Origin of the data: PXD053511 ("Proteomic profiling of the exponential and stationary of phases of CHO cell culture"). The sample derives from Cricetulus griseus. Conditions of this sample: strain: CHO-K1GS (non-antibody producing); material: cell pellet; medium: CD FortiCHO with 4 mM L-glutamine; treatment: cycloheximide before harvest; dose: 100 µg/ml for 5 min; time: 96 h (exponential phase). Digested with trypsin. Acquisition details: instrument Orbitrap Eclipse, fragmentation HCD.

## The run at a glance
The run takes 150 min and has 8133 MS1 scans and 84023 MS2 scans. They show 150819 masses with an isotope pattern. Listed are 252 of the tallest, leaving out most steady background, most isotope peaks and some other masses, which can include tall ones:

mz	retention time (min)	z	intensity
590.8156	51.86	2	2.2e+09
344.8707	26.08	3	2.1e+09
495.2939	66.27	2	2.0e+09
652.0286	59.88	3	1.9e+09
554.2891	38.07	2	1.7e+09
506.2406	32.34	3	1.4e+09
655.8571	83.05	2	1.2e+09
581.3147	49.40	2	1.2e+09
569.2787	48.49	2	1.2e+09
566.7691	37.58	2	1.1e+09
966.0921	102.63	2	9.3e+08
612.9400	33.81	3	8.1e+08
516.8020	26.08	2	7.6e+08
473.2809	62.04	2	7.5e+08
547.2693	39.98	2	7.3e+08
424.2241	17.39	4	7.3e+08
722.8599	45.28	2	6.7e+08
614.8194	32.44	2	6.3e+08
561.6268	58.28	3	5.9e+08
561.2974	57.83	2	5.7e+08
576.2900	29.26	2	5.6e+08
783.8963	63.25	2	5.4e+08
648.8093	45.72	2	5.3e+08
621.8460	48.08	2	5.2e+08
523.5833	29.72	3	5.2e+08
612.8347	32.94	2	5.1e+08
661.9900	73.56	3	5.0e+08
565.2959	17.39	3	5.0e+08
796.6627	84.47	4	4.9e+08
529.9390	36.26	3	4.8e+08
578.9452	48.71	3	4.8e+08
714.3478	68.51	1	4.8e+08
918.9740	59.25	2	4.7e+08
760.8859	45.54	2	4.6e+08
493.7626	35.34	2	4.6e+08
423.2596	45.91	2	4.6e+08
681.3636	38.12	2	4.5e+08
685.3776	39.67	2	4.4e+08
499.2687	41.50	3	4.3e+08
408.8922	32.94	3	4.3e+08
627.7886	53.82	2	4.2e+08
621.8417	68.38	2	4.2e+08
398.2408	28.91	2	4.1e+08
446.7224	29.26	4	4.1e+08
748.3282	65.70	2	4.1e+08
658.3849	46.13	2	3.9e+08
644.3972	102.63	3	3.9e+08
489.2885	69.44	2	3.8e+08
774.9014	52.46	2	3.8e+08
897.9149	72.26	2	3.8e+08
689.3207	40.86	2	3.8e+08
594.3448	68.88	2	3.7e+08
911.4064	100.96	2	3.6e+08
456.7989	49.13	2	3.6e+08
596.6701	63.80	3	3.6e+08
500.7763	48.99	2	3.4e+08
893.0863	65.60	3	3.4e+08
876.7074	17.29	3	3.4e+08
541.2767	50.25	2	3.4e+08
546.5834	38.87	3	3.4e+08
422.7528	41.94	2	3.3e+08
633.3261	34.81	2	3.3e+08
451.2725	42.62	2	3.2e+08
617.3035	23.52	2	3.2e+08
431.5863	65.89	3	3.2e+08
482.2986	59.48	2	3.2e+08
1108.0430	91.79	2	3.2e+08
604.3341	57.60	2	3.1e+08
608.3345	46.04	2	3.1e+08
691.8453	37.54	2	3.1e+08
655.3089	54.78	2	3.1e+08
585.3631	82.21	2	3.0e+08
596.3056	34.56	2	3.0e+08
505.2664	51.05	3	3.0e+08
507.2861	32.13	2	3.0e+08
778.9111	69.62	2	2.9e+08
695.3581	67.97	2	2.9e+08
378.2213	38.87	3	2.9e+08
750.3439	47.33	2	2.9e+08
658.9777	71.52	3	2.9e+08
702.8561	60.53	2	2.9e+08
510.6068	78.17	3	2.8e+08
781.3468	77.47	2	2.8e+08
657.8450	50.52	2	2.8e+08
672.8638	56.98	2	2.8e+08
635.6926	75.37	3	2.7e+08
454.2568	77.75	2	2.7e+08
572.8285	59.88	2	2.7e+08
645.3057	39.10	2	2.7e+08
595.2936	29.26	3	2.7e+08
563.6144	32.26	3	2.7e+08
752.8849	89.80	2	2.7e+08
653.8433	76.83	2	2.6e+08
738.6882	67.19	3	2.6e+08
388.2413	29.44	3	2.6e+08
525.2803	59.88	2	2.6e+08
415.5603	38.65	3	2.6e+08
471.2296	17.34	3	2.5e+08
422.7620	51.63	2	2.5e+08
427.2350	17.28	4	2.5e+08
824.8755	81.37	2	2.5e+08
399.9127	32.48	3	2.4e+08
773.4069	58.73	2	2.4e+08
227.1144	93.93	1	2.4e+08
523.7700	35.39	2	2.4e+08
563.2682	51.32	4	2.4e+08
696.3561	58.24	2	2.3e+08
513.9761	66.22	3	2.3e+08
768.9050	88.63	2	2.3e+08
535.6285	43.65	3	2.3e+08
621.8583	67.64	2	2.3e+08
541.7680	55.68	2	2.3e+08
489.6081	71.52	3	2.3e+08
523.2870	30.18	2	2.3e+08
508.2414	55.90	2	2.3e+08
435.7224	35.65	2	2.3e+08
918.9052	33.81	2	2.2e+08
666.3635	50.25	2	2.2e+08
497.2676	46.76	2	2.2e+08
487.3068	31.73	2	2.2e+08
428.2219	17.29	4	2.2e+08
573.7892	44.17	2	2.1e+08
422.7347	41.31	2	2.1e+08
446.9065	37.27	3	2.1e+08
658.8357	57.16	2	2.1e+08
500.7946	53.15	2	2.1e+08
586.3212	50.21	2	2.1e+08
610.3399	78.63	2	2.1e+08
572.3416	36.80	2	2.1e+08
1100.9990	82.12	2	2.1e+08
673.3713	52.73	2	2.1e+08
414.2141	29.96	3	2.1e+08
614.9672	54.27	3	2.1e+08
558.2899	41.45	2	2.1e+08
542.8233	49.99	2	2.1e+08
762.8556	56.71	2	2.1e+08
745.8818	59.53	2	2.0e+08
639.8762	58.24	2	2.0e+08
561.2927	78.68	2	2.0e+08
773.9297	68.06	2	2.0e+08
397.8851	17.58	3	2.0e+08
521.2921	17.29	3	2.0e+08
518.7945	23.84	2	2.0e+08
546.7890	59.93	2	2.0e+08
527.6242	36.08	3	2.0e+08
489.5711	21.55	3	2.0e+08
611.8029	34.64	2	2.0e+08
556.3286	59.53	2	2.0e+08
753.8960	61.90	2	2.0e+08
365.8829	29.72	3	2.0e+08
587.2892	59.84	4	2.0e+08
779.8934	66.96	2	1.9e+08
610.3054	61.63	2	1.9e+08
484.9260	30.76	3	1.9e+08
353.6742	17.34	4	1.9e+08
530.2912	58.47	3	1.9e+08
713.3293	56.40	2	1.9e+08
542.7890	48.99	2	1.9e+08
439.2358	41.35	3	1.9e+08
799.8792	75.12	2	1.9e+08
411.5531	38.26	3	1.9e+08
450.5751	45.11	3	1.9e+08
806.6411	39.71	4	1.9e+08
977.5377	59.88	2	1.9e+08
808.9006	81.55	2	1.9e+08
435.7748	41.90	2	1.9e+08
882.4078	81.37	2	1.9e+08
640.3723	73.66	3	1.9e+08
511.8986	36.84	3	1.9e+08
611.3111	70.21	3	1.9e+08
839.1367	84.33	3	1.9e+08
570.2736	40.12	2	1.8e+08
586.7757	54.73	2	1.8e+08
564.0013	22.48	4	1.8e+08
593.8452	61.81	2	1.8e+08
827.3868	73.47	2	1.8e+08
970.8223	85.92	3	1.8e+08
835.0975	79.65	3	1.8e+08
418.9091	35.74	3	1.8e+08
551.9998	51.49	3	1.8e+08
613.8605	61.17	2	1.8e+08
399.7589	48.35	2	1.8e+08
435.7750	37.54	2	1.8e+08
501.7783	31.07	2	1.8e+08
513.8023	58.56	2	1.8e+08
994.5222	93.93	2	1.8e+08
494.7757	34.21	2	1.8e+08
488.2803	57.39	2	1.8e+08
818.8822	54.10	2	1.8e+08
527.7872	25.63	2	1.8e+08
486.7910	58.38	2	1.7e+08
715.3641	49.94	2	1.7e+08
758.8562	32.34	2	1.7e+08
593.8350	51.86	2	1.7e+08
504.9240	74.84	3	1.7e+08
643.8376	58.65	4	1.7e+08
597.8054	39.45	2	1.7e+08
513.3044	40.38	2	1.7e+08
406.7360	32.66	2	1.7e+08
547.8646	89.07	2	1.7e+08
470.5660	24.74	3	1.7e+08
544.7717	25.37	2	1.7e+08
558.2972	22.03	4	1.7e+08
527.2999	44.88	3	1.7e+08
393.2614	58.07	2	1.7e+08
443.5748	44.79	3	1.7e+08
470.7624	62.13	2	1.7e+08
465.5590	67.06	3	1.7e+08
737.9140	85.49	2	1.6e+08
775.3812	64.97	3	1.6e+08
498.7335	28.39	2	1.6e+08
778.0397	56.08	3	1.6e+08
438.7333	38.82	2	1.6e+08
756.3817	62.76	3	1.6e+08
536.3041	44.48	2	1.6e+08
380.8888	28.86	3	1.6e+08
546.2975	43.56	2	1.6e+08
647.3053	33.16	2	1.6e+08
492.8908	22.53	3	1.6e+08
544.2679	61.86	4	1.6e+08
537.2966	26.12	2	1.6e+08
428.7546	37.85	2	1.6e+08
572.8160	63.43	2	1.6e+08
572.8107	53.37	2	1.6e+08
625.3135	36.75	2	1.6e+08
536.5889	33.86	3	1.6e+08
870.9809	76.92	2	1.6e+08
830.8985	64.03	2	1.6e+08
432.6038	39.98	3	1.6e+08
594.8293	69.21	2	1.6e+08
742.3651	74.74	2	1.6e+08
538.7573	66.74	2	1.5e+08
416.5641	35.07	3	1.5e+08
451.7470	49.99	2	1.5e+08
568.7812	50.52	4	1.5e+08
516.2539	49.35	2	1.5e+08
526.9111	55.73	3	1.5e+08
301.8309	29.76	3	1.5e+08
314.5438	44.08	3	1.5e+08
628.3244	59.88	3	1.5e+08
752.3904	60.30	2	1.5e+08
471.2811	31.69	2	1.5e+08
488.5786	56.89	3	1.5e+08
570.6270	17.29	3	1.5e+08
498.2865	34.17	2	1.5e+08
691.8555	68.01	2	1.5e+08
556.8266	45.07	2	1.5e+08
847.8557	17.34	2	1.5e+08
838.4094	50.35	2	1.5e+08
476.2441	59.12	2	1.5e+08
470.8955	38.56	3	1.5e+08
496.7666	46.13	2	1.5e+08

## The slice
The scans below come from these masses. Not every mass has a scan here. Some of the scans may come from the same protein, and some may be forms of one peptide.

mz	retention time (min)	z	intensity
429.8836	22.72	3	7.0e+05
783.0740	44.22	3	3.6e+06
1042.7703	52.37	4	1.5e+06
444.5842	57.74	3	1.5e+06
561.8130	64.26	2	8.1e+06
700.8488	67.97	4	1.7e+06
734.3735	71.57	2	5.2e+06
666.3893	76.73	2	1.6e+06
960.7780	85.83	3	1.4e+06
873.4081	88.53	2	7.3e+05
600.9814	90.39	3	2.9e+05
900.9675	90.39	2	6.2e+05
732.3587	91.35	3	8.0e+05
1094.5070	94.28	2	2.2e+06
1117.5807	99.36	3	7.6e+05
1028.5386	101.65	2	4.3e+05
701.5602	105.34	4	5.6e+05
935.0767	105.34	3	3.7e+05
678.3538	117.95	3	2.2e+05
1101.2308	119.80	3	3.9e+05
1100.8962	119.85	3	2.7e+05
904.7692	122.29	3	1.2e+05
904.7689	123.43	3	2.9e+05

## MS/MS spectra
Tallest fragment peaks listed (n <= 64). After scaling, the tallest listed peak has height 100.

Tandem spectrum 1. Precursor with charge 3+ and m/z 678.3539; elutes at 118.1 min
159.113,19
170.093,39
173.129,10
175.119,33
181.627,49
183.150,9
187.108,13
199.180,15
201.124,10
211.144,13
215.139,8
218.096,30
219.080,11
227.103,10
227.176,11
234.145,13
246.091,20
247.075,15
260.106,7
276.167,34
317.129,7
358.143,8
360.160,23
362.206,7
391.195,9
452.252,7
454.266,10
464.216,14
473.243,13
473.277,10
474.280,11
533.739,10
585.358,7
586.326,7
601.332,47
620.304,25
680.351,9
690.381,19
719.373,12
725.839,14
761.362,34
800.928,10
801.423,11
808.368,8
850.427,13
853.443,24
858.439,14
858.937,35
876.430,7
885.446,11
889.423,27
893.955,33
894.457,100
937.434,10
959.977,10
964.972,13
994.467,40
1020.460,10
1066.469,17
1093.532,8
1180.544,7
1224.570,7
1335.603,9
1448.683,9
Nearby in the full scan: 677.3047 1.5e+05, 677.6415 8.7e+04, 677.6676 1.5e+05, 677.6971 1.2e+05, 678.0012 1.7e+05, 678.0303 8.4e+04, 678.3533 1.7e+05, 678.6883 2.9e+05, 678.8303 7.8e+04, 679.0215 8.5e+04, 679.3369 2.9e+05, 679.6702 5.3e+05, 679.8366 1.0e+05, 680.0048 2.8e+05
Proposed peptide: SVATLILDSLMQC(cam)PIDTR (0.99)
From: Actin-related protein 10 (Actr10, A0A8C2MVT3)
Peak annotations: 175.119 -> y1, 276.167 -> y2, 391.195 -> y3, 601.332 -> y5, 761.362 -> y6, 889.423 -> y7, 1020.460 -> y8, 1335.603 -> y11, 1448.683 -> y12, 187.108 -> b2, 585.358 -> b6, 454.266 -> b5-H2O, 159.113 -> a2

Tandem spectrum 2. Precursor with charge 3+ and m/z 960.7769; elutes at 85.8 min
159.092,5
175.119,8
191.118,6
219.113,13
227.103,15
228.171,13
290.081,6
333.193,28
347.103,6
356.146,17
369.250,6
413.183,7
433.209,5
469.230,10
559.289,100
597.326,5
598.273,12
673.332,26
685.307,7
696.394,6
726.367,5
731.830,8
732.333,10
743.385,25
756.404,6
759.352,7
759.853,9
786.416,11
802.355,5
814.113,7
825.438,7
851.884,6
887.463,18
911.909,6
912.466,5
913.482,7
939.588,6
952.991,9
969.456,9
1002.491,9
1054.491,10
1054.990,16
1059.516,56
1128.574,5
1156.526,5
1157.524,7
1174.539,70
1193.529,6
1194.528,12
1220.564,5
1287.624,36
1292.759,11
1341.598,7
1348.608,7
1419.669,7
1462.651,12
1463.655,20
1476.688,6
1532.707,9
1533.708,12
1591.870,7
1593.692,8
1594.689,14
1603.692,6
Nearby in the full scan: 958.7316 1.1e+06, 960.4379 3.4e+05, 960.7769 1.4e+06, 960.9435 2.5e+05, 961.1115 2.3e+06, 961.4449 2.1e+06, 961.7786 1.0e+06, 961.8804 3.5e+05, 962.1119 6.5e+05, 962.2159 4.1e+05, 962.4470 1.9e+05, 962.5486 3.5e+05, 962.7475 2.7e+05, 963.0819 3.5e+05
Proposed peptide: VKPEELESFC(cam)EGGMLDGDTLNPEWK (0.99)
From: SR-related and CTD-associated factor 4 isoform X2 (Scaf4, A0A9J7K5A9)
Peak annotations: 333.193 -> y2, 559.289 -> y4, 673.332 -> y5, 786.416 -> y6, 887.463 -> y7, 1002.491 -> y8, 1174.539 -> y10, 1287.624 -> y11, 1532.707 -> y14, 228.171 -> b2, 696.394 -> b6, 825.438 -> b7, 912.466 -> b8, 1348.608 -> b11, 1462.651 -> b13, 731.830 -> b13++, 1593.692 -> b14, 1156.526 -> y10-H2O, 227.103 -> PE internal, 290.081 -> C(cam)E internal, 347.103 -> C(cam)EG internal, 356.146 -> PEE internal, 413.183 -> PEW internal, 469.230 -> PEEL internal, 598.273 -> PEELE internal, 685.307 -> PEELES internal, 159.092 -> immonium W, 732.333 -> b13++ isotope, 1157.524 -> y10-H2O isotope, 1463.655 -> b13 isotope, 1533.708 -> y14 isotope, 1594.689 -> b14 isotope

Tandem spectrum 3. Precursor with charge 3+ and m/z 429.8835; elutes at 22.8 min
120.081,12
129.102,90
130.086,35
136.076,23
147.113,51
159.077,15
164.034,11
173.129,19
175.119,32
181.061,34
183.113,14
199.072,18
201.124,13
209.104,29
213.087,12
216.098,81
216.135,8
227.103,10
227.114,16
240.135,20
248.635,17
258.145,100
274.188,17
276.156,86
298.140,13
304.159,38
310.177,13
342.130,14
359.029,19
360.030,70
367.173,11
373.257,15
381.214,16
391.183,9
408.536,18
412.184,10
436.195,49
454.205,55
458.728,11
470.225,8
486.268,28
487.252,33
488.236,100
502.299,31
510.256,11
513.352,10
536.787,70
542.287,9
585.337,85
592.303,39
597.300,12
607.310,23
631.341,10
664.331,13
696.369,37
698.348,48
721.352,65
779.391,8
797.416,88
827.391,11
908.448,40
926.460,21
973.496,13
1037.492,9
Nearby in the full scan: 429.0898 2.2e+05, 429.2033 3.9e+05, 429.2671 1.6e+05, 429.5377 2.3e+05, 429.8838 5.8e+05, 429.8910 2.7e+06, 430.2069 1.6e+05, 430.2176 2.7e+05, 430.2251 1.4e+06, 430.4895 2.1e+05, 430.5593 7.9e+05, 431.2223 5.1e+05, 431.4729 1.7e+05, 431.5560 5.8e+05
Proposed peptide: HASASIGGPEAYK (0.99)
From: Peptide chain release factor 1-like, mitochondrial (Mtrf1l, G3GU28)
Peak annotations: 147.113 -> y1, 310.177 -> y2, 381.214 -> y3, 510.256 -> y4, 607.310 -> y5, 304.159 -> y5++, 664.331 -> y6, 721.352 -> y7, 209.104 -> b2, 367.173 -> b4, 454.205 -> b5, 129.102 -> y1-H2O, 130.086 -> y1-NH3, 436.195 -> b5-H2O, 240.135 -> SIG-H2O internal, 258.145 -> SIG internal, 298.140 -> PEA internal, 136.076 -> immonium Y
Likely co-fragmented peptide: SKVVNEEEVVR, 3+, precursor 429.90. Ions: 175.119 -> y1, 216.135 -> b2, 274.188 -> y2, 373.257 -> y3, 502.299 -> y4, 631.341 -> y5, 973.496 -> y8

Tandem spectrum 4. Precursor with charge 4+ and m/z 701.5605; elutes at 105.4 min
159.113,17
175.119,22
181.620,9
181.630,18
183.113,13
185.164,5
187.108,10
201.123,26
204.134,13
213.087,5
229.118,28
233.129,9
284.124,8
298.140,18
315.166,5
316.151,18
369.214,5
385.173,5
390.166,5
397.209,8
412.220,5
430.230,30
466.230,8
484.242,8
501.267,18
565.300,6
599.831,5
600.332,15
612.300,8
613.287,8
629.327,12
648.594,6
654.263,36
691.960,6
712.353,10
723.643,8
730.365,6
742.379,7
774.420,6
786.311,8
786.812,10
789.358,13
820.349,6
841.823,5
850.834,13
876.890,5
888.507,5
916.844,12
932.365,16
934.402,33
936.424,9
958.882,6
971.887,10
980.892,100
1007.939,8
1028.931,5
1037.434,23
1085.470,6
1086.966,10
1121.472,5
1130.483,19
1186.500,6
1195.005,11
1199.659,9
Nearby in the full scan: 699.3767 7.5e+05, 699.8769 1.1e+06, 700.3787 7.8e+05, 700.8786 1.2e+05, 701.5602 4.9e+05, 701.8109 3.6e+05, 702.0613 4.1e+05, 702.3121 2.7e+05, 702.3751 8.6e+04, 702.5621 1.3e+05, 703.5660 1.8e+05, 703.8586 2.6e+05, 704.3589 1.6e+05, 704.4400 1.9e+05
Proposed peptide: LDSVESVLPYEYTAFDFC(cam)QAPEGK and a calcium ion in place of two protons (+37.947 Da), position not fixed by the fragments (0.90)
From: Transmembrane 9 superfamily member (Tm9sf2, A0A8C2L6H7)
Peak annotations: 204.134 -> y2, 430.230 -> y4, 501.267 -> y5, 629.327 -> y6, 315.166 -> y6++, 789.358 -> y7, 936.424 -> y8, 786.311 -> y13++, 850.834 -> y14++, 932.365 -> y15++, 980.892 -> y16++, 1037.434 -> y17++, 1086.966 -> y18++, 1130.483 -> y19++, 1195.005 -> y20++, 229.118 -> b2, 316.151 -> b3, 730.365 -> b7, 187.108 -> y2-NH3, 412.220 -> y4-H2O, 484.242 -> y5-NH3, 612.300 -> y6-NH3, 841.823 -> y14-H2O++, 971.887 -> y16-H2O++, 1121.472 -> y19-H2O++, 1186.500 -> y20-NH3++, 298.140 -> b3-H2O, 397.209 -> b4-H2O, 613.287 -> b6-H2O, 712.353 -> b7-H2O, 201.123 -> a2, 284.124 -> PEG internal, 390.166 -> PYE internal, 786.812 -> y13++ isotope

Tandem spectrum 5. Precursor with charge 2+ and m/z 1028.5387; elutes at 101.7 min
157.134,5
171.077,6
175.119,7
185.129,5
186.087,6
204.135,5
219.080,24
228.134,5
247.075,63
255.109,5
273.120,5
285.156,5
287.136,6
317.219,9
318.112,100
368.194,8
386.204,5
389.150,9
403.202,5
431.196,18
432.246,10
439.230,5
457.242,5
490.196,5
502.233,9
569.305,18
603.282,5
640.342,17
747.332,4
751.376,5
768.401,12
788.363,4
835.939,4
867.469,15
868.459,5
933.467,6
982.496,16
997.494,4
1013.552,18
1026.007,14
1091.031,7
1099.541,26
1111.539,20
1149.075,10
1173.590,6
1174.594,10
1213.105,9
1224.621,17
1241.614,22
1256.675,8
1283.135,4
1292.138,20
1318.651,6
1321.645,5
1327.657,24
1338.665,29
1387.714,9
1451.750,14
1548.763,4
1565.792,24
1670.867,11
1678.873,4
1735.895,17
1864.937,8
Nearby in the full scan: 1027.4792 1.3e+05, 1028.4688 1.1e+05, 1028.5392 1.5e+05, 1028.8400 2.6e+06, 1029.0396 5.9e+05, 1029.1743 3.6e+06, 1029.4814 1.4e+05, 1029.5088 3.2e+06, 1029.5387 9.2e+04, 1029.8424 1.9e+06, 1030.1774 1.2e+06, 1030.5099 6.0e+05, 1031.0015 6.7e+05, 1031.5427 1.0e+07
Proposed peptide: GQSLPSVMGSVPEGILEDIK (0.90)
From: Actin-related protein 10 (Actr10, A0A8C2MVT3)
Peak annotations: 1013.552 -> y9, 1256.675 -> y12, 1387.714 -> y13, 1670.867 -> y16, 835.939 -> y16++, 186.087 -> b2, 273.120 -> b3, 386.204 -> b4, 255.109 -> b3-H2O, 368.194 -> b4-H2O

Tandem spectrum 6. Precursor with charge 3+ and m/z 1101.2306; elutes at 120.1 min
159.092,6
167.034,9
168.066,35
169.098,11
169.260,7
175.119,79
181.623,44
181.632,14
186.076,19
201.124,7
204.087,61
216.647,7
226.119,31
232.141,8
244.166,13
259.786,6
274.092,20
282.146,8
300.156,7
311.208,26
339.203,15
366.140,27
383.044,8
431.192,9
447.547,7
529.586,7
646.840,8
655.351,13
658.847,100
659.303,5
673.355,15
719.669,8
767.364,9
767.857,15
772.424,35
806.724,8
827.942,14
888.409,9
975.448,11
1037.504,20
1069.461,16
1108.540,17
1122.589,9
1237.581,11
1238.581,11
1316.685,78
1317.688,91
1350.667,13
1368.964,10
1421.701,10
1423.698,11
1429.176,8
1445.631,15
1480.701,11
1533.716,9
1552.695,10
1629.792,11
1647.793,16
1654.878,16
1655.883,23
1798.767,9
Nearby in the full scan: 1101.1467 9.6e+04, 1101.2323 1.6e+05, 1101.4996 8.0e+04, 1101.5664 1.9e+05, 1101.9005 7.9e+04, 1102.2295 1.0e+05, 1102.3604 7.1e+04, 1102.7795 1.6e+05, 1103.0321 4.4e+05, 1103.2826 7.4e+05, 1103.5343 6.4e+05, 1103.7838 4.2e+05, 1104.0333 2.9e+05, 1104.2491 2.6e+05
Proposed peptide: DPFADLSDLSSSLQGLPAGLPPGGFVATSASTPK as its M+1 isotope (0.60)
From: Cyclin-G-associated kinase (Gak, A0A8C2MB66), if the peptide is right
Peak annotations: 244.166 -> y2, 1122.589 -> y12, 1316.685 -> y14, 658.847 -> y14++, 1654.878 -> y18, 827.942 -> y18++, 431.192 -> b4, 659.303 -> b6, 1533.716 -> b15, 673.355 -> y7-H2O, 226.119 -> PAG internal, 300.156 -> ADL internal, 339.203 -> GLPA internal, 1317.688 -> y14 isotope, 1655.883 -> y18 isotope

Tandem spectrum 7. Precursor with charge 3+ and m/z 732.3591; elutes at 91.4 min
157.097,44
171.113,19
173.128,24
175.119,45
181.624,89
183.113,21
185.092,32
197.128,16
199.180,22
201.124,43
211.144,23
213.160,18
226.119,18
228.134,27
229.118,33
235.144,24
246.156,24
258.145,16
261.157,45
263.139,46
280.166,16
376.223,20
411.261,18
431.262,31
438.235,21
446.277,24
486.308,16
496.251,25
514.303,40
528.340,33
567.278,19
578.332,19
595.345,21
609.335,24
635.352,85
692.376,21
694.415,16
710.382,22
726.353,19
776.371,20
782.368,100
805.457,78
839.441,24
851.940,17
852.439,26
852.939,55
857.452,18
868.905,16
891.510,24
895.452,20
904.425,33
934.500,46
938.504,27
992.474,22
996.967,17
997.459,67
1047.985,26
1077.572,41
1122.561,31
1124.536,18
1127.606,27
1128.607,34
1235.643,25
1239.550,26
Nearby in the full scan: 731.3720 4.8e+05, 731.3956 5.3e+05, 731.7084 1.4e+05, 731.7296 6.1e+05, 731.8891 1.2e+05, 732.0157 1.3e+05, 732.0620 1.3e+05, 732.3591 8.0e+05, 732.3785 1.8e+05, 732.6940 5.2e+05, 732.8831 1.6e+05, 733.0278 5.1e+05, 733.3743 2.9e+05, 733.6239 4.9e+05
Proposed peptide: NPNAVLTFVDDNLSQEYQK (0.99)
From: IQ motif containing GTPase activating protein 2 (Iqgap2, A0A8C2MQW5)
Peak annotations: 438.235 -> y3, 567.278 -> y4, 782.368 -> y6, 895.452 -> y7, 1239.550 -> y10, 496.251 -> b5, 609.335 -> b6, 710.382 -> b7, 857.452 -> b8, 258.145 -> y2-NH3, 692.376 -> b7-H2O, 839.441 -> b8-H2O, 938.504 -> b9-H2O, 726.353 -> prec-H2O+++

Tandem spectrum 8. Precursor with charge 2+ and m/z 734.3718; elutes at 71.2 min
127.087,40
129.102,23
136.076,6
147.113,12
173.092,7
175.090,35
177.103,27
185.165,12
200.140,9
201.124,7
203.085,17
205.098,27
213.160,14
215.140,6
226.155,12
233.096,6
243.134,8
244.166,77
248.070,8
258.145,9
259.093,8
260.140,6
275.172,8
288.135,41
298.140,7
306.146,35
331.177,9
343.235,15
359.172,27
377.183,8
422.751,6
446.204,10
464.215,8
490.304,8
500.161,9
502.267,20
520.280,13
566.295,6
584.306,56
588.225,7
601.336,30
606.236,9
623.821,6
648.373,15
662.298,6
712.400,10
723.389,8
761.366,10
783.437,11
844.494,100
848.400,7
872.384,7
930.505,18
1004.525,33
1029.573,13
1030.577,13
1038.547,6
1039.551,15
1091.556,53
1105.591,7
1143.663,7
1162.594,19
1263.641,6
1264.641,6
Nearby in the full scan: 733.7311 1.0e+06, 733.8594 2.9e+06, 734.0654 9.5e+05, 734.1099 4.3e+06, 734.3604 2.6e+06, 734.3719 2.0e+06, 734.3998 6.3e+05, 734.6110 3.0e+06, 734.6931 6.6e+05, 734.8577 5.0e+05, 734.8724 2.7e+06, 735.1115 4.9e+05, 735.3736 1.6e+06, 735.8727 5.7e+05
Proposed peptide: GFTASC(cam)PVSAFVPK (0.99)
From: Oxaloacetate tautomerase FAHD1, mitochondrial (A0A8C2M3S0)
Peak annotations: 147.113 -> y1, 244.166 -> y2, 343.235 -> y3, 490.304 -> y4, 648.373 -> y6, 844.494 -> y8, 422.751 -> y8++, 1004.525 -> y9, 1091.556 -> y10, 1162.594 -> y11, 1263.641 -> y12, 205.098 -> b2, 306.146 -> b3, 377.183 -> b4, 464.215 -> b5, 129.102 -> y1-H2O, 226.155 -> y2-H2O, 288.135 -> b3-H2O, 359.172 -> b4-H2O, 446.204 -> b5-H2O, 606.236 -> b6-H2O, 177.103 -> a2, 173.092 -> TA internal, 248.070 -> SC(cam) internal, 258.145 -> VSA internal, 502.267 -> PVSAF internal, 601.336 -> PVSAFV internal, 1264.641 -> y12 isotope
Likely co-fragmented peptide: AMEEMNGKDLEGENIEIVFAKPPDQK, 4+, precursor 733.86. Ions: 203.085 -> b2, 275.172 -> y2, 584.306 -> y5, 712.400 -> y6, 783.437 -> y7, 930.505 -> y8, 1029.573 -> y9

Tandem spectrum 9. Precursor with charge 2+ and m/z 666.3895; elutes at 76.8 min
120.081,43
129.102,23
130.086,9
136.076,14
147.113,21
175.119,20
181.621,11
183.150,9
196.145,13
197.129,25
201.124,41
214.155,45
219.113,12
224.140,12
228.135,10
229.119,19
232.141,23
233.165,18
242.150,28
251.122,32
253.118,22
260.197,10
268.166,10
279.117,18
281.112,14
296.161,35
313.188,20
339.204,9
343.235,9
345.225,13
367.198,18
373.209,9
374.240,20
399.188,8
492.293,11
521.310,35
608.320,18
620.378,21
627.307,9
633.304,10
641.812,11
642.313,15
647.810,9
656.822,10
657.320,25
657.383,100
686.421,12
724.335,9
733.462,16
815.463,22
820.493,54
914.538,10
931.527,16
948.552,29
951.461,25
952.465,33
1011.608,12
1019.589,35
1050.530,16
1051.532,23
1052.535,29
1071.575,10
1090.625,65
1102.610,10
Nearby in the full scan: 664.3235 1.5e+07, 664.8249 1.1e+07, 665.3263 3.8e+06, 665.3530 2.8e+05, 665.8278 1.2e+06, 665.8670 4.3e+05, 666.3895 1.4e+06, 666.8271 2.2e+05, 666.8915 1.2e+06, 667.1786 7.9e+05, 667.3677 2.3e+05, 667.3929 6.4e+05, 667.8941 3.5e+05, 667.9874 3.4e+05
Proposed peptide: QLAAQSLVFNLK (0.99)
From: Adipolin (H671_2g6110, A0A061IIQ2)
Peak annotations: 147.113 -> y1, 260.197 -> y2, 374.240 -> y3, 521.310 -> y4, 620.378 -> y5, 733.462 -> y6, 820.493 -> y7, 948.552 -> y8, 1019.589 -> y9, 1090.625 -> y10, 242.150 -> b2, 313.188 -> b3, 129.102 -> y1-H2O, 130.086 -> y1-NH3, 931.527 -> y8-NH3, 224.140 -> b2-H2O, 296.161 -> b3-NH3, 367.198 -> b4-NH3, 214.155 -> a2, 657.383 -> prec-H2O++, 201.124 -> SL internal, 228.135 -> NL internal, 120.081 -> immonium F

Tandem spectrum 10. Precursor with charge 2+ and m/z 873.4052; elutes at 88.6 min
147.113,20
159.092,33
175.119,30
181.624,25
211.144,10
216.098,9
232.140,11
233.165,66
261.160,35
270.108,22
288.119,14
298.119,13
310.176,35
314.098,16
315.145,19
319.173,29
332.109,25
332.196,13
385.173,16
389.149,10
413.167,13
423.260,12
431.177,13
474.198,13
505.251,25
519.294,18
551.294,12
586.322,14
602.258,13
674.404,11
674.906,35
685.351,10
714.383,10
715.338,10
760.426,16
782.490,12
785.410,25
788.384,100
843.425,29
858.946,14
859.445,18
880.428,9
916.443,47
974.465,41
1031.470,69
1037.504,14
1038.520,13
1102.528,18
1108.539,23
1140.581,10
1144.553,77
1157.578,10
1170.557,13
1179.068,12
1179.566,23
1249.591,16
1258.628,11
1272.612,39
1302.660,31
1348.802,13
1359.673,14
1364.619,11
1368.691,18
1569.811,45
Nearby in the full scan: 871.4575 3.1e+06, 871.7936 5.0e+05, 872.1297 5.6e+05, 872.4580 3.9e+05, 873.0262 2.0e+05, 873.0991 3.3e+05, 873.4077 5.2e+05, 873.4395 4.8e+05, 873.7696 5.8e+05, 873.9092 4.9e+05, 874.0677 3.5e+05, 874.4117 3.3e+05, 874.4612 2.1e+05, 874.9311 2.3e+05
Proposed peptide: ASEWQLDQPWWSGR (0.99)
From: Adaptin ear-binding coat-associated protein 2 (Necap2, A0A8C2MHK8)
Peak annotations: 175.119 -> y1, 232.140 -> y2, 319.173 -> y3, 505.251 -> y4, 788.384 -> y6, 916.443 -> y7, 1031.470 -> y8, 1144.553 -> y9, 1272.612 -> y10, 288.119 -> b3, 474.198 -> b4, 602.258 -> b5, 715.338 -> b6, 270.108 -> b3-H2O, 159.092 -> immonium W
Likely co-fragmented peptide: ESDVLSQAAFPLTTTENSLSHLEK, 3+, precursor 873.11. Ions: 147.113 -> y1, 332.109 -> b3, 431.177 -> b4, 1157.578 -> y10, 1258.628 -> b12, 1359.673 -> b13, 1569.811 -> y14

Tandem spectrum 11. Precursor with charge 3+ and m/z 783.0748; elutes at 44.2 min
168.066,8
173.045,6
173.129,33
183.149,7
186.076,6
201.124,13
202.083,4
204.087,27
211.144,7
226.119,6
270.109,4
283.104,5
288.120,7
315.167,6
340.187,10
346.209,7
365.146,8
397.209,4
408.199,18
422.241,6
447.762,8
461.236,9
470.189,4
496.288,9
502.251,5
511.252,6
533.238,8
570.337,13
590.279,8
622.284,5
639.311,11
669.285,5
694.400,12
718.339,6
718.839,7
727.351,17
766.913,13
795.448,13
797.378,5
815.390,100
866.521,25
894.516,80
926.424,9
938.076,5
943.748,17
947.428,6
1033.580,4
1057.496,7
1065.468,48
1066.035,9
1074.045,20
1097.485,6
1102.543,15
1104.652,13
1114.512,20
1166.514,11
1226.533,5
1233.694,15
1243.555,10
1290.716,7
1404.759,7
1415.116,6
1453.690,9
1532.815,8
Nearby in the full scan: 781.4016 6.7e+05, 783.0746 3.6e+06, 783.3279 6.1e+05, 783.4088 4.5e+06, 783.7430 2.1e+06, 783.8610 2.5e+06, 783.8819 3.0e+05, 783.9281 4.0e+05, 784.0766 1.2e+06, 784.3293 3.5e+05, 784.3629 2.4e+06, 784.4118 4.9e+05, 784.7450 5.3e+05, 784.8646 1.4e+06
Proposed peptide: TVNVRPQVPLEGNQPQEDAQK (0.99)
From: Small ribosomal subunit protein mS23 (Mrps23, G3H1E0)
Peak annotations: 346.209 -> y3, 461.236 -> y4, 590.279 -> y5, 718.339 -> y6, 815.390 -> y7, 408.199 -> y7++, 1057.496 -> y9, 1114.512 -> y10, 1243.555 -> y11, 622.284 -> y11++, 1453.690 -> y13, 727.351 -> y13++, 1074.045 -> y19++, 201.124 -> b2, 315.167 -> b3, 570.337 -> b5, 795.448 -> b7, 894.516 -> b8, 447.762 -> b8++, 496.288 -> b9++, 1104.652 -> b10, 1233.694 -> b11, 1290.716 -> b12, 1404.759 -> b13, 1532.815 -> b14, 766.913 -> b14++, 797.378 -> y7-H2O, 926.424 -> y8-NH3, 1097.485 -> y10-NH3, 1226.533 -> y11-NH3, 718.839 -> y13-NH3++, 397.209 -> b4-NH3, 173.129 -> a2, 866.521 -> a8, 183.149 -> PL-CO internal, 211.144 -> PL internal, 226.119 -> PQ internal, 340.187 -> PLE internal, 470.189 -> PQED internal, 511.252 -> PLEGN internal, 639.311 -> PLEGNQ internal, 669.285 -> PQEDAQ internal
Likely co-fragmented peptide: ADTLTPEEC(cam)QQFK, 2+, precursor 783.86. Ions: 288.120 -> b3, 422.241 -> y3, 502.251 -> b5, 1065.468 -> y8, 1166.514 -> y9

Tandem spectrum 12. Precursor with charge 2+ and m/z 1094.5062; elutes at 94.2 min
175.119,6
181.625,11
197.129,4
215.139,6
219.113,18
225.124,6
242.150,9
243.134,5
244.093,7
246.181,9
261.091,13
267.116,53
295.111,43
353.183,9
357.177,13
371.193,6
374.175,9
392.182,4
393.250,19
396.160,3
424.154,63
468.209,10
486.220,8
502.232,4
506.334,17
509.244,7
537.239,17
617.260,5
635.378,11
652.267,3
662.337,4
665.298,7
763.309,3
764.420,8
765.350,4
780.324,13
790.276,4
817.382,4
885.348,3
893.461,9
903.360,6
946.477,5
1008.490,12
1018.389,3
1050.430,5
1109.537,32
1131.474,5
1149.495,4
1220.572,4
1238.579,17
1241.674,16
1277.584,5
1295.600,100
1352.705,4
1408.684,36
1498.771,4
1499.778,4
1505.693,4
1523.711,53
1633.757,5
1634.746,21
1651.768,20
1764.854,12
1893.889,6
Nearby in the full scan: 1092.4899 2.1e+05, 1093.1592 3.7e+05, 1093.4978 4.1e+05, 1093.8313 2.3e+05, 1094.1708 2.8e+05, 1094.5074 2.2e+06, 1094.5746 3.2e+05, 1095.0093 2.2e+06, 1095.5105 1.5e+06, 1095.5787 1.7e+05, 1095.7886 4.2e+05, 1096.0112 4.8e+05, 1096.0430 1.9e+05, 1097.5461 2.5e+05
Proposed peptide: YMELQDLGETDEEELFVK (0.99)
From: Small ribosomal subunit protein mS23 (Mrps23, G3H1E0)
Peak annotations: 246.181 -> y2, 393.250 -> y3, 506.334 -> y4, 635.378 -> y5, 764.420 -> y6, 893.461 -> y7, 1008.490 -> y8, 1109.537 -> y9, 1238.579 -> y10, 1295.600 -> y11, 1408.684 -> y12, 1523.711 -> y13, 1651.768 -> y14, 1764.854 -> y15, 1893.889 -> y16, 295.111 -> b2, 424.154 -> b3, 537.239 -> b4, 665.298 -> b5, 780.324 -> b6, 1220.572 -> y10-H2O, 1277.584 -> y11-H2O, 1505.693 -> y13-H2O, 1633.757 -> y14-H2O, 1634.746 -> y14-NH3, 817.382 -> y14-H2O++, 267.116 -> a2, 396.160 -> a3, 509.244 -> a4, 215.139 -> EL-CO internal, 225.124 -> EL-H2O internal, 242.150 -> LQ internal, 243.134 -> EL internal, 244.093 -> QD internal, 261.091 -> ME internal, 353.183 -> ELQ-H2O internal, 357.177 -> LQD internal, 371.193 -> ELQ internal, 374.175 -> MEL internal, 486.220 -> ELQD internal, 502.232 -> MELQ internal

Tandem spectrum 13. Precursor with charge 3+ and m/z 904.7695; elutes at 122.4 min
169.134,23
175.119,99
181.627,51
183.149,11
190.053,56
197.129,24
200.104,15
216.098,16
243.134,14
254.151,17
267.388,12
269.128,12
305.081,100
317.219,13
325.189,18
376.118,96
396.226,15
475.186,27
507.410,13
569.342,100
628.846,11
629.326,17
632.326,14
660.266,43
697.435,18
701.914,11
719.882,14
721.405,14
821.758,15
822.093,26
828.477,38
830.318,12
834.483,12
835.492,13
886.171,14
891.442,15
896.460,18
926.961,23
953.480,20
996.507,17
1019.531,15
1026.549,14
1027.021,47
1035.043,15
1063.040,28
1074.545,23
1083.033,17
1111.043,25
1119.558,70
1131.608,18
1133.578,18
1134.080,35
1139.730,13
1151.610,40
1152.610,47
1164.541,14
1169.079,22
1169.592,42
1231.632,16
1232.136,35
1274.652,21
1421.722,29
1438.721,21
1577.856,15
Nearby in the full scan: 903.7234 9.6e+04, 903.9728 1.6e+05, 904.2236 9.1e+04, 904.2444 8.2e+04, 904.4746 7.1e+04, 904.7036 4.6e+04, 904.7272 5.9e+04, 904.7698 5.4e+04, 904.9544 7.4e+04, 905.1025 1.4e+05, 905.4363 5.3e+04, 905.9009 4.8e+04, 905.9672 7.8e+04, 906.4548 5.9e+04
Proposed peptide: (ac)-M(ox)DAVNAFNQELFSLMDMKPPISR (0.99)
From: SR-related and CTD-associated factor 4 isoform X2 (Scaf4, A0A9J7K5A9)
Peak annotations: 175.119 -> y1, 569.342 -> y5, 697.435 -> y6, 828.477 -> y7, 1074.545 -> y9, 1274.652 -> y11, 1421.722 -> y12, 896.460 -> y15++, 953.480 -> y16++, 1027.021 -> y17++, 1119.558 -> y19++, 1169.079 -> y20++, 190.053 -> b1, 305.081 -> b2, 376.118 -> b3, 475.186 -> b4, 660.266 -> b6, 629.326 -> y11-NH3++, 1111.043 -> y19-NH3++, 243.134 -> EL internal
Likely co-fragmented peptide: KLDALTTGFGFPVGAATLADEVGVDVAQHVAEDLGK, 4+, precursor 903.72. Ions: 317.219 -> y3, 632.326 -> y6, 996.507 -> y9, 1151.610 -> b11

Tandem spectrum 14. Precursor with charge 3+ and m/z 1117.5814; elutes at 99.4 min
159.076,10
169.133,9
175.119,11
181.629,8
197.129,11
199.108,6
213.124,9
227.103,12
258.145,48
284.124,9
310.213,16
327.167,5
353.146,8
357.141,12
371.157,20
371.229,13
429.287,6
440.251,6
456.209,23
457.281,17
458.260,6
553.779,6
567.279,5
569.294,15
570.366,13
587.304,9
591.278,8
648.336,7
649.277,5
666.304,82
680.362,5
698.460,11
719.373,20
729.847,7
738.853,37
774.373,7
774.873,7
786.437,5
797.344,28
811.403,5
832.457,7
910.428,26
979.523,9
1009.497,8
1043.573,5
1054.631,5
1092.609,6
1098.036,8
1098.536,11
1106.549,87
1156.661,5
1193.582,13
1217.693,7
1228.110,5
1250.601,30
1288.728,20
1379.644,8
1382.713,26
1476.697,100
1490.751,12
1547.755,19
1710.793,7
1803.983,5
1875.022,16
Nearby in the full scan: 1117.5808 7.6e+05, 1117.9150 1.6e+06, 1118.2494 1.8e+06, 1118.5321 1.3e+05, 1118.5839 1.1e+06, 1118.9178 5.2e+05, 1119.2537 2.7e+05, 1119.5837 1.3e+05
Proposed peptide: SAVLSEPVLFLKPSTAYAPEGSPVLMPAYC(cam)R (0.99)
From: Oxaloacetate tautomerase FAHD1, mitochondrial (A0A8C2M3S0)
Peak annotations: 175.119 -> y1, 666.304 -> y5, 797.344 -> y6, 910.428 -> y7, 1009.497 -> y8, 1106.549 -> y9, 553.779 -> y9++, 1193.582 -> y10, 1250.601 -> y11, 1379.644 -> y12, 1476.697 -> y13, 738.853 -> y13++, 774.373 -> y14++, 1710.793 -> y15, 1098.036 -> y20++, 1228.110 -> y22++, 1382.713 -> y25++, 1490.751 -> y27++, 159.076 -> b2, 258.145 -> b3, 371.229 -> b4, 458.260 -> b5, 587.304 -> b6, 1043.573 -> b10, 1156.661 -> b11, 1803.983 -> b17, 1875.022 -> b18, 649.277 -> y5-NH3, 729.847 -> y13-H2O++, 440.251 -> b5-H2O, 569.294 -> b6-H2O, 169.133 -> PV-CO internal, 197.129 -> PV internal, 199.108 -> EP-CO internal, 227.103 -> EP internal, 284.124 -> PEG internal, 310.213 -> PVL internal, 371.157 -> PEGS internal, 457.281 -> PVLF internal, 567.279 -> PEGSPV internal, 570.366 -> PVLFL internal, 591.278 -> PSTAYA internal, 698.460 -> PVLFLK internal, 774.873 -> y14++ isotope, 1098.536 -> y20++ isotope

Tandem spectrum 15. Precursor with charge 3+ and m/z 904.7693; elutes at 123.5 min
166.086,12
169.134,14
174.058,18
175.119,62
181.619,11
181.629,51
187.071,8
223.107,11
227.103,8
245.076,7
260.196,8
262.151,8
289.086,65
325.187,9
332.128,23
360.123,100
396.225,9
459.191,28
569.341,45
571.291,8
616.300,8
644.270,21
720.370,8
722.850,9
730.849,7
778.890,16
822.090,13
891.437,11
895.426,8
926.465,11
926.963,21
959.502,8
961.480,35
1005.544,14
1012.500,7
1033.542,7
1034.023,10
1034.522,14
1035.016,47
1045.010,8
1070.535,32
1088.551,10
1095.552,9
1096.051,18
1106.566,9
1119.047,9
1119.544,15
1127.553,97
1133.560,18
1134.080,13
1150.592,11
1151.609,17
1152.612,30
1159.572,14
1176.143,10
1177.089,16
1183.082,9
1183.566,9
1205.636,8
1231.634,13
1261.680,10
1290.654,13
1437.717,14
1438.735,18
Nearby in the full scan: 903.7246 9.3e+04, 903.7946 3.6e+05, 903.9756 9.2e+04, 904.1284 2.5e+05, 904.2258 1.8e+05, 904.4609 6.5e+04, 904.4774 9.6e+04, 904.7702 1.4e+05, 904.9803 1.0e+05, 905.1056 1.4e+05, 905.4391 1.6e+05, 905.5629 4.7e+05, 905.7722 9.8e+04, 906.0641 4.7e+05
Proposed peptide: (ac)-MDAVNAFNQELFSLMDM(ox)KPPISR (0.85); (ac)-MDAVNAFNQELFSLM(ox)DMKPPISR (0.15)
From: SR-related and CTD-associated factor 4 isoform X2 (Scaf4, A0A9J7K5A9)
Peak annotations, taking the likeliest candidate: 175.119 -> y1, 262.151 -> y2, 569.341 -> y5, 959.502 -> y8, 1290.654 -> y11, 1437.717 -> y12, 961.480 -> y16++, 1035.016 -> y17++, 1070.535 -> y18++, 1127.553 -> y19++, 1177.089 -> y20++, 174.058 -> b1, 289.086 -> b2, 360.123 -> b3, 459.191 -> b4, 644.270 -> b6, 1095.552 -> y19-CH4SO++, 1119.047 -> y19-NH3++, 332.128 -> a3, 187.071 -> DA internal, 1096.051 -> y19-CH4SO++ isotope, 1119.544 -> y19-NH3++ isotope

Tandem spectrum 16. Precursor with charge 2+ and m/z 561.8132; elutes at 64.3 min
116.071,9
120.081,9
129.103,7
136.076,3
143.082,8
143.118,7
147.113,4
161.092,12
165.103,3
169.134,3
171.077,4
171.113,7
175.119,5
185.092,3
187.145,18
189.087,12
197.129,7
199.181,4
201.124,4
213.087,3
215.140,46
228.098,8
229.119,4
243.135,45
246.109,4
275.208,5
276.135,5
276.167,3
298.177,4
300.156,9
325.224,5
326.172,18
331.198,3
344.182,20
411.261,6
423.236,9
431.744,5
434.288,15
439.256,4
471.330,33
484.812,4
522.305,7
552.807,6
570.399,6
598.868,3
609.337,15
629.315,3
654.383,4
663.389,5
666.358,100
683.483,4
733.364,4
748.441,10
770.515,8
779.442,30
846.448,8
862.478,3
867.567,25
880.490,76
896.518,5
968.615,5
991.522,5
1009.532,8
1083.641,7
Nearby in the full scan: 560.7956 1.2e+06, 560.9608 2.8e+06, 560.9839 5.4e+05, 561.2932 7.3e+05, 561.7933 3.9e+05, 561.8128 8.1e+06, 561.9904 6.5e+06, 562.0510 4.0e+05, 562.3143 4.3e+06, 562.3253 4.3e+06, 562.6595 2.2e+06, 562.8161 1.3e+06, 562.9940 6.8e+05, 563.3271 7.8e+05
Proposed peptide: LETIGSVFTR (0.99)
From: Small ribosomal subunit protein mS23 (Mrps23, G3H1E0)
Peak annotations: 175.119 -> y1, 276.167 -> y2, 423.236 -> y3, 522.305 -> y4, 609.337 -> y5, 666.358 -> y6, 779.442 -> y7, 880.490 -> y8, 1009.532 -> y9, 243.135 -> b2, 344.182 -> b3, 862.478 -> y8-H2O, 431.744 -> y8-H2O++, 991.522 -> y9-H2O, 326.172 -> b3-H2O, 439.256 -> b4-H2O, 215.140 -> a2, 552.807 -> prec-H2O++, 143.118 -> IG-CO internal, 171.113 -> IG internal, 120.081 -> immonium F
Likely co-fragmented peptide: STGLELDTPSLVPVKK, 3+, precursor 561.99. Ions: 147.113 -> y1, 189.087 -> b2, 246.109 -> b3, 275.208 -> y2, 471.330 -> y4, 570.399 -> y5, 683.483 -> y6, 770.515 -> y7, 867.567 -> y8, 968.615 -> y9, 1083.641 -> y10

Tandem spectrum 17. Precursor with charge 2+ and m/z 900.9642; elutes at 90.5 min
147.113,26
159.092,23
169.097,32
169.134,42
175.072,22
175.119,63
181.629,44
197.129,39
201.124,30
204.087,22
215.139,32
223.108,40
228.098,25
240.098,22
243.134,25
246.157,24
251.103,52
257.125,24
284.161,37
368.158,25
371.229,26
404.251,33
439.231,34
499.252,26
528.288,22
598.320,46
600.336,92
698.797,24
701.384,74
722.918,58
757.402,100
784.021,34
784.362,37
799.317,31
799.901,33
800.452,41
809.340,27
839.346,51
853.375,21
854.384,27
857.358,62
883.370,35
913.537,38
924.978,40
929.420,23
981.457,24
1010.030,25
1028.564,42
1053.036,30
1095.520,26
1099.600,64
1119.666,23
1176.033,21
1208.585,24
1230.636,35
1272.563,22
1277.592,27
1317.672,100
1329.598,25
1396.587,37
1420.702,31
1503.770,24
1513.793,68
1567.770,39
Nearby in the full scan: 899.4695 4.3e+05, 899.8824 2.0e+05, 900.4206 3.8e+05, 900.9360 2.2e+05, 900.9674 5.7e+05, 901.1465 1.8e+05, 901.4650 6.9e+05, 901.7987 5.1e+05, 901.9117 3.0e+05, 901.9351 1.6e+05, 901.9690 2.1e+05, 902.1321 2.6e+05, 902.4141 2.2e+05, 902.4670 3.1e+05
Proposed peptide: WTPVSMADLVTPEQVK (0.99)
From: Cyclin-G-associated kinase (Gak, A0A8C2MB66)
Peak annotations: 147.113 -> y1, 600.336 -> y5, 701.384 -> y6, 800.452 -> y7, 913.537 -> y8, 1028.564 -> y9, 1099.600 -> y10, 1230.636 -> y11, 1317.672 -> y12, 1513.793 -> y14, 757.402 -> y14++, 284.161 -> PVS internal, 159.092 -> immonium W

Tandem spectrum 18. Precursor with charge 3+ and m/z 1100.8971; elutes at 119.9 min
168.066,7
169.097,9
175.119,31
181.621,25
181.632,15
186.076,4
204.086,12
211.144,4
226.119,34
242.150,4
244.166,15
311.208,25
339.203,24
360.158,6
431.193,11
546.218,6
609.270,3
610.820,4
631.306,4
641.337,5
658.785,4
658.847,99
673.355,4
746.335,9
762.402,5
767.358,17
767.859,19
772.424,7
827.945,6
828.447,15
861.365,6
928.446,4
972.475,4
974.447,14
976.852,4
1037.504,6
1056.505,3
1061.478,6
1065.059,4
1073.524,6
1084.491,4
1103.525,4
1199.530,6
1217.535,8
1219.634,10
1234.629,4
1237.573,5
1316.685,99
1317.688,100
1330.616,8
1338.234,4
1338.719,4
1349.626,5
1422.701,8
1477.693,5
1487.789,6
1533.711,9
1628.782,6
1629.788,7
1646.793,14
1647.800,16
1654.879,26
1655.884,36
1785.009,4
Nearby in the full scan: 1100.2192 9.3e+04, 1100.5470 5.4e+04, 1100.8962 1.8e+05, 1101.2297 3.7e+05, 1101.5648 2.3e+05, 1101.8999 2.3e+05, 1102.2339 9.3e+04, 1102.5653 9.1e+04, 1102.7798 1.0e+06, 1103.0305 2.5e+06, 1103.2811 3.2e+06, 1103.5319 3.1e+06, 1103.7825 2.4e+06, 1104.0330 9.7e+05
Proposed peptide: DPFADLSDLSSSLQGLPAGLPPGGFVATSASTPK (0.90)
From: Cyclin-G-associated kinase (Gak, A0A8C2MB66)
Peak annotations: 244.166 -> y2, 762.402 -> y8, 1219.634 -> y13, 1316.685 -> y14, 658.847 -> y14++, 1654.879 -> y18, 827.945 -> y18++, 360.158 -> b3, 431.193 -> b4, 546.218 -> b5, 746.335 -> b7, 861.365 -> b8, 974.447 -> b9, 1061.478 -> b10, 1533.711 -> b15, 1646.793 -> b16, 673.355 -> y7-H2O, 1217.535 -> b12-H2O, 1330.616 -> b13-H2O, 1628.782 -> b16-H2O, 169.097 -> PA internal, 211.144 -> LP internal, 226.119 -> PAG internal, 242.150 -> LQ internal, 339.203 -> GLPA internal, 631.306 -> PFADLS internal, 1317.688 -> y14 isotope, 1629.788 -> b16-H2O isotope, 1647.800 -> b16 isotope, 1655.884 -> y18 isotope

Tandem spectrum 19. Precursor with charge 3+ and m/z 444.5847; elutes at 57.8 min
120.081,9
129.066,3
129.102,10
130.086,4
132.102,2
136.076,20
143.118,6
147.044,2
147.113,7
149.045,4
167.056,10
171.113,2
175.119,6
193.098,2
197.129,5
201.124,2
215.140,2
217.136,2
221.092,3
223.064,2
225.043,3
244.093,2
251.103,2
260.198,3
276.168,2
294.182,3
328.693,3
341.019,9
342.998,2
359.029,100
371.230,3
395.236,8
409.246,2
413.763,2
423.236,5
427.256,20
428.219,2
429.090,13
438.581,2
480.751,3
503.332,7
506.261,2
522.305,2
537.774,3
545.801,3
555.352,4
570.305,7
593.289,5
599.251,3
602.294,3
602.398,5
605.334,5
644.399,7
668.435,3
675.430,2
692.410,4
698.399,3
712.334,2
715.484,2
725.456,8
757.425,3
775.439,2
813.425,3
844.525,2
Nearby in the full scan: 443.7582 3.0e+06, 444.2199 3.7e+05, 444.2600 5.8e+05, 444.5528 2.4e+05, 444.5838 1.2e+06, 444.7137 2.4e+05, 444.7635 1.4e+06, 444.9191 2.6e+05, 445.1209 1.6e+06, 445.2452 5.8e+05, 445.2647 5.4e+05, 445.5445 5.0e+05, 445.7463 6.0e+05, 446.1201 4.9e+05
Proposed peptide: QLDMELVSIKR (0.90)
From: REST corepressor 1 (A0A8C2MNB4)
Peak annotations: 175.119 -> y1, 503.332 -> y4, 602.398 -> y5, 715.484 -> y6, 844.525 -> y7, 545.801 -> y9++, 413.763 -> y7-H2O++, 599.251 -> b5-H2O, 712.334 -> b6-H2O, 438.581 -> prec-H2O+++
Likely co-fragmented peptide: YGLKPPTL, 2+, precursor 444.76. Ions: 132.102 -> y1, 221.092 -> b2, 427.256 -> y4, 555.352 -> y5, 668.435 -> y6, 725.456 -> y7, 757.425 -> b7

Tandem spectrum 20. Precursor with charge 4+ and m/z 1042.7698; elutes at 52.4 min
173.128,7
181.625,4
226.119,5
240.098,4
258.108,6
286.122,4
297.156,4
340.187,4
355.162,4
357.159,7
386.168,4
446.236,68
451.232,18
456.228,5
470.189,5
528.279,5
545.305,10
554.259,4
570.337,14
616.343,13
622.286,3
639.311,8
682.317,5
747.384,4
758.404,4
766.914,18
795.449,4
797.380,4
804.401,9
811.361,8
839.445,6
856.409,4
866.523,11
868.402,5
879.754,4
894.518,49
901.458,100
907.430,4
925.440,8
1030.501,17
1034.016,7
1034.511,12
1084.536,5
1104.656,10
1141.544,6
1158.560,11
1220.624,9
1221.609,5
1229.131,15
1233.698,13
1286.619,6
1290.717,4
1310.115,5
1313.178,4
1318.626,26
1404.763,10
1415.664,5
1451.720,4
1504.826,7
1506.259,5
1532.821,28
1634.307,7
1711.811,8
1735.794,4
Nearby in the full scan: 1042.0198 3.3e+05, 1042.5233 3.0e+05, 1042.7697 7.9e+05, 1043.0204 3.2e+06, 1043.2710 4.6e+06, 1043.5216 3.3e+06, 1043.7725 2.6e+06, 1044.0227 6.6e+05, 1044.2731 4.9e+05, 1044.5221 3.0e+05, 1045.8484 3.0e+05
Compared with scan 11, the neutral mass is about 1820.85 Da heavier. Recurring here: scan 11's b7, b8, b10, b11, b12, b13, b14 and b14++. Shifted by that mass, divided by the ion's charge: scan 11's y7++ to 1318.626 (y24++ here).
Proposed peptide: TVNVRPQVPLEGNQPQEDAQKQPAQEQQEPGMAVPSSR (0.99)
From: Small ribosomal subunit protein mS23 (Mrps23, G3H1E0)
Peak annotations: 446.236 -> y4, 545.305 -> y5, 616.343 -> y6, 747.384 -> y7, 804.401 -> y8, 901.458 -> y9, 451.232 -> y9++, 1030.501 -> y10, 1158.560 -> y11, 1286.619 -> y12, 1415.664 -> y13, 1711.811 -> y16, 856.409 -> y16++, 1141.544 -> y21++, 1318.626 -> y24++, 570.337 -> b5, 795.449 -> b7, 894.518 -> b8, 1104.656 -> b10, 1233.698 -> b11, 1290.717 -> b12, 1404.763 -> b13, 1532.821 -> b14, 766.914 -> b14++, 1229.131 -> b22++, 1313.178 -> b24++, 1634.307 -> b29++, 528.279 -> y5-NH3, 1310.115 -> y24-NH3++, 297.156 -> b3-H2O, 758.404 -> b14-NH3++, 1220.624 -> b22-NH3++, 173.128 -> a2, 866.523 -> a8, 1504.826 -> a14, 226.119 -> PQ internal, 240.098 -> QE-H2O internal, 258.108 -> QE internal, 286.122 -> PGM internal, 340.187 -> PLE internal, 355.162 -> PQE internal, 357.159 -> PGMA internal, 386.168 -> QEQ internal, 456.228 -> PGMAV internal, 470.189 -> PQED internal, 554.259 -> PAQEQ internal, 639.311 -> PLEGNQ internal, 682.317 -> PAQEQQ internal

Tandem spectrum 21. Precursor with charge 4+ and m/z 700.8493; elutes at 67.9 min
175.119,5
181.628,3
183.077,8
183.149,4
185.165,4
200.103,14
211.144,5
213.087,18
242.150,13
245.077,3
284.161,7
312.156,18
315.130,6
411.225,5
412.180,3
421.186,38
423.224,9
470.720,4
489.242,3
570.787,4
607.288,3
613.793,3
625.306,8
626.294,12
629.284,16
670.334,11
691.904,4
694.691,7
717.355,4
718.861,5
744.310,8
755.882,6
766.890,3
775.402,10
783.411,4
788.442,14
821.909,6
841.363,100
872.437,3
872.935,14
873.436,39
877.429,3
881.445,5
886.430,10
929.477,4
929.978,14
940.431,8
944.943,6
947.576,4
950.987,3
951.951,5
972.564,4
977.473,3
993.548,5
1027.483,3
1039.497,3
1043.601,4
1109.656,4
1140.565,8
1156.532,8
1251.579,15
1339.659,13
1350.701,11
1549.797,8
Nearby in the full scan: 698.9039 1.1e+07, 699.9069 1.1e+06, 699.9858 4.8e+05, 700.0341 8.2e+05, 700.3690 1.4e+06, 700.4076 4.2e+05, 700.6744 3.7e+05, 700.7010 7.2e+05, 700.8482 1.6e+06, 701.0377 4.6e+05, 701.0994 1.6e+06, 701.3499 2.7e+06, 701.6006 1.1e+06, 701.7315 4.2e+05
Proposed peptide: AQDELSSRPQNLPLPDVVPDGEMHR (0.99)
From: Adipolin (H671_2g6110, A0A061IIQ2)
Peak annotations: 175.119 -> y1, 629.284 -> y5, 744.310 -> y6, 841.363 -> y7, 421.186 -> y7++, 940.431 -> y8, 470.720 -> y8++, 1039.497 -> y9, 1251.579 -> y11, 626.294 -> y11++, 200.103 -> b2, 315.130 -> b3, 613.793 -> b11++, 1339.659 -> b12, 670.334 -> b12++, 718.861 -> b13++, 1549.797 -> b14, 775.402 -> b14++, 881.445 -> b16++, 412.180 -> y7-H2O++, 183.077 -> b2-NH3, 766.890 -> b14-NH3++, 872.437 -> b16-H2O++, 872.935 -> b16-NH3++, 183.149 -> LP-CO internal, 211.144 -> LP internal, 213.087 -> PD internal, 245.077 -> DE internal, 312.156 -> PDV internal, 411.225 -> PDVV internal, 423.224 -> PLPD internal

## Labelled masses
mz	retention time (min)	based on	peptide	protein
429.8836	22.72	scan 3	HASASIGGPEAYK	Mtrf1l
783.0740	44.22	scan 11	TVNVRPQVPLEGNQPQEDAQK	Mrps23
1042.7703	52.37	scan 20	TVNVRPQVPLEGNQPQEDAQKQPAQEQQEPGMAVPSSR	Mrps23
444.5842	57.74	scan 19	QLDMELVSIKR	REST corepressor 1 (A0A8C2MNB4)
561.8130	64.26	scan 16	LETIGSVFTR	Mrps23
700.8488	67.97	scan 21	AQDELSSRPQNLPLPDVVPDGEMHR	Adipolin (A0A061IIQ2)
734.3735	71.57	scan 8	GFTASC(cam)PVSAFVPK	Oxaloacetate tautomerase FAHD1, mitochondrial (A0A8C2M3S0)
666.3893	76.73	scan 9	QLAAQSLVFNLK	Adipolin (A0A061IIQ2)
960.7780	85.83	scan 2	VKPEELESFC(cam)EGGMLDGDTLNPEWK	Scaf4
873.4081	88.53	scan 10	ASEWQLDQPWWSGR	Necap2
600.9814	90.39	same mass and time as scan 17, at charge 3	WTPVSMADLVTPEQVK	Gak
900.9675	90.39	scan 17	WTPVSMADLVTPEQVK	Gak
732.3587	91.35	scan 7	NPNAVLTFVDDNLSQEYQK	Iqgap2
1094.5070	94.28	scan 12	YMELQDLGETDEEELFVK	Mrps23
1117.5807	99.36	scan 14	SAVLSEPVLFLKPSTAYAPEGSPVLMPAYC(cam)R	Oxaloacetate tautomerase FAHD1, mitochondrial (A0A8C2M3S0)
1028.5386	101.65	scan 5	GQSLPSVMGSVPEGILEDIK	Actr10
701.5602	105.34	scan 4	LDSVESVLPYEYTAFDFC(cam)QAPEGK with a calcium ion in place of two protons (+37.947 Da); the site is not settled	Tm9sf2
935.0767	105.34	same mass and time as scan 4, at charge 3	LDSVESVLPYEYTAFDFC(cam)QAPEGK plus a calcium ion in place of two protons (+37.947 Da), site not determined	Tm9sf2
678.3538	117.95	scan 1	SVATLILDSLMQC(cam)PIDTR	Actr10
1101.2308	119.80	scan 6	DPFADLSDLSSSLQGLPAGLPPGGFVATSASTPK as its M+1 isotope (uncertain)	Gak, if the peptide is right
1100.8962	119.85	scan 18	DPFADLSDLSSSLQGLPAGLPPGGFVATSASTPK	Gak
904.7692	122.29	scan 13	(ac)-M(ox)DAVNAFNQELFSLMDMKPPISR	Scaf4
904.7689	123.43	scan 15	(ac)-MDAVNAFNQELFSLMDM(ox)KPPISR (site uncertain)	Scaf4

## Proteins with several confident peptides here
- Scans 1 and 5: 2 peptides of Actin-related protein 10 (Actr10, A0A8C2MVT3). These scans cover residues 192-211 and 279-296 of its 417 residues.
- Scans 2, 13 and 15: 2 peptides of SR-related and CTD-associated factor 4 isoform X2 (Scaf4, A0A9J7K5A9). These scans cover residues 1-23 and 675-699 of its 1212 residues.
- Scans 8 and 14: 2 peptides of Oxaloacetate tautomerase FAHD1, mitochondrial (A0A8C2M3S0). These scans cover residues 42-72 and 130-143 of its 230 residues.
- Scans 9 and 21: 2 peptides of Adipolin (H671_2g6110, A0A061IIQ2). These scans cover residues 225-236 and 257-281 of its 687 residues.
- Scans 11, 12, 16 and 20: 4 peptides of Small ribosomal subunit protein mS23 (Mrps23, G3H1E0). These scans cover residues 6-15, 103-120 and 140-177 of its 182 residues.
- Scans 17 and 18: 2 peptides of Cyclin-G-associated kinase (Gak, A0A8C2MB66). These scans cover residues 1082-1115 and 1245-1260 of its 1307 residues. Scan 6 may belong here too.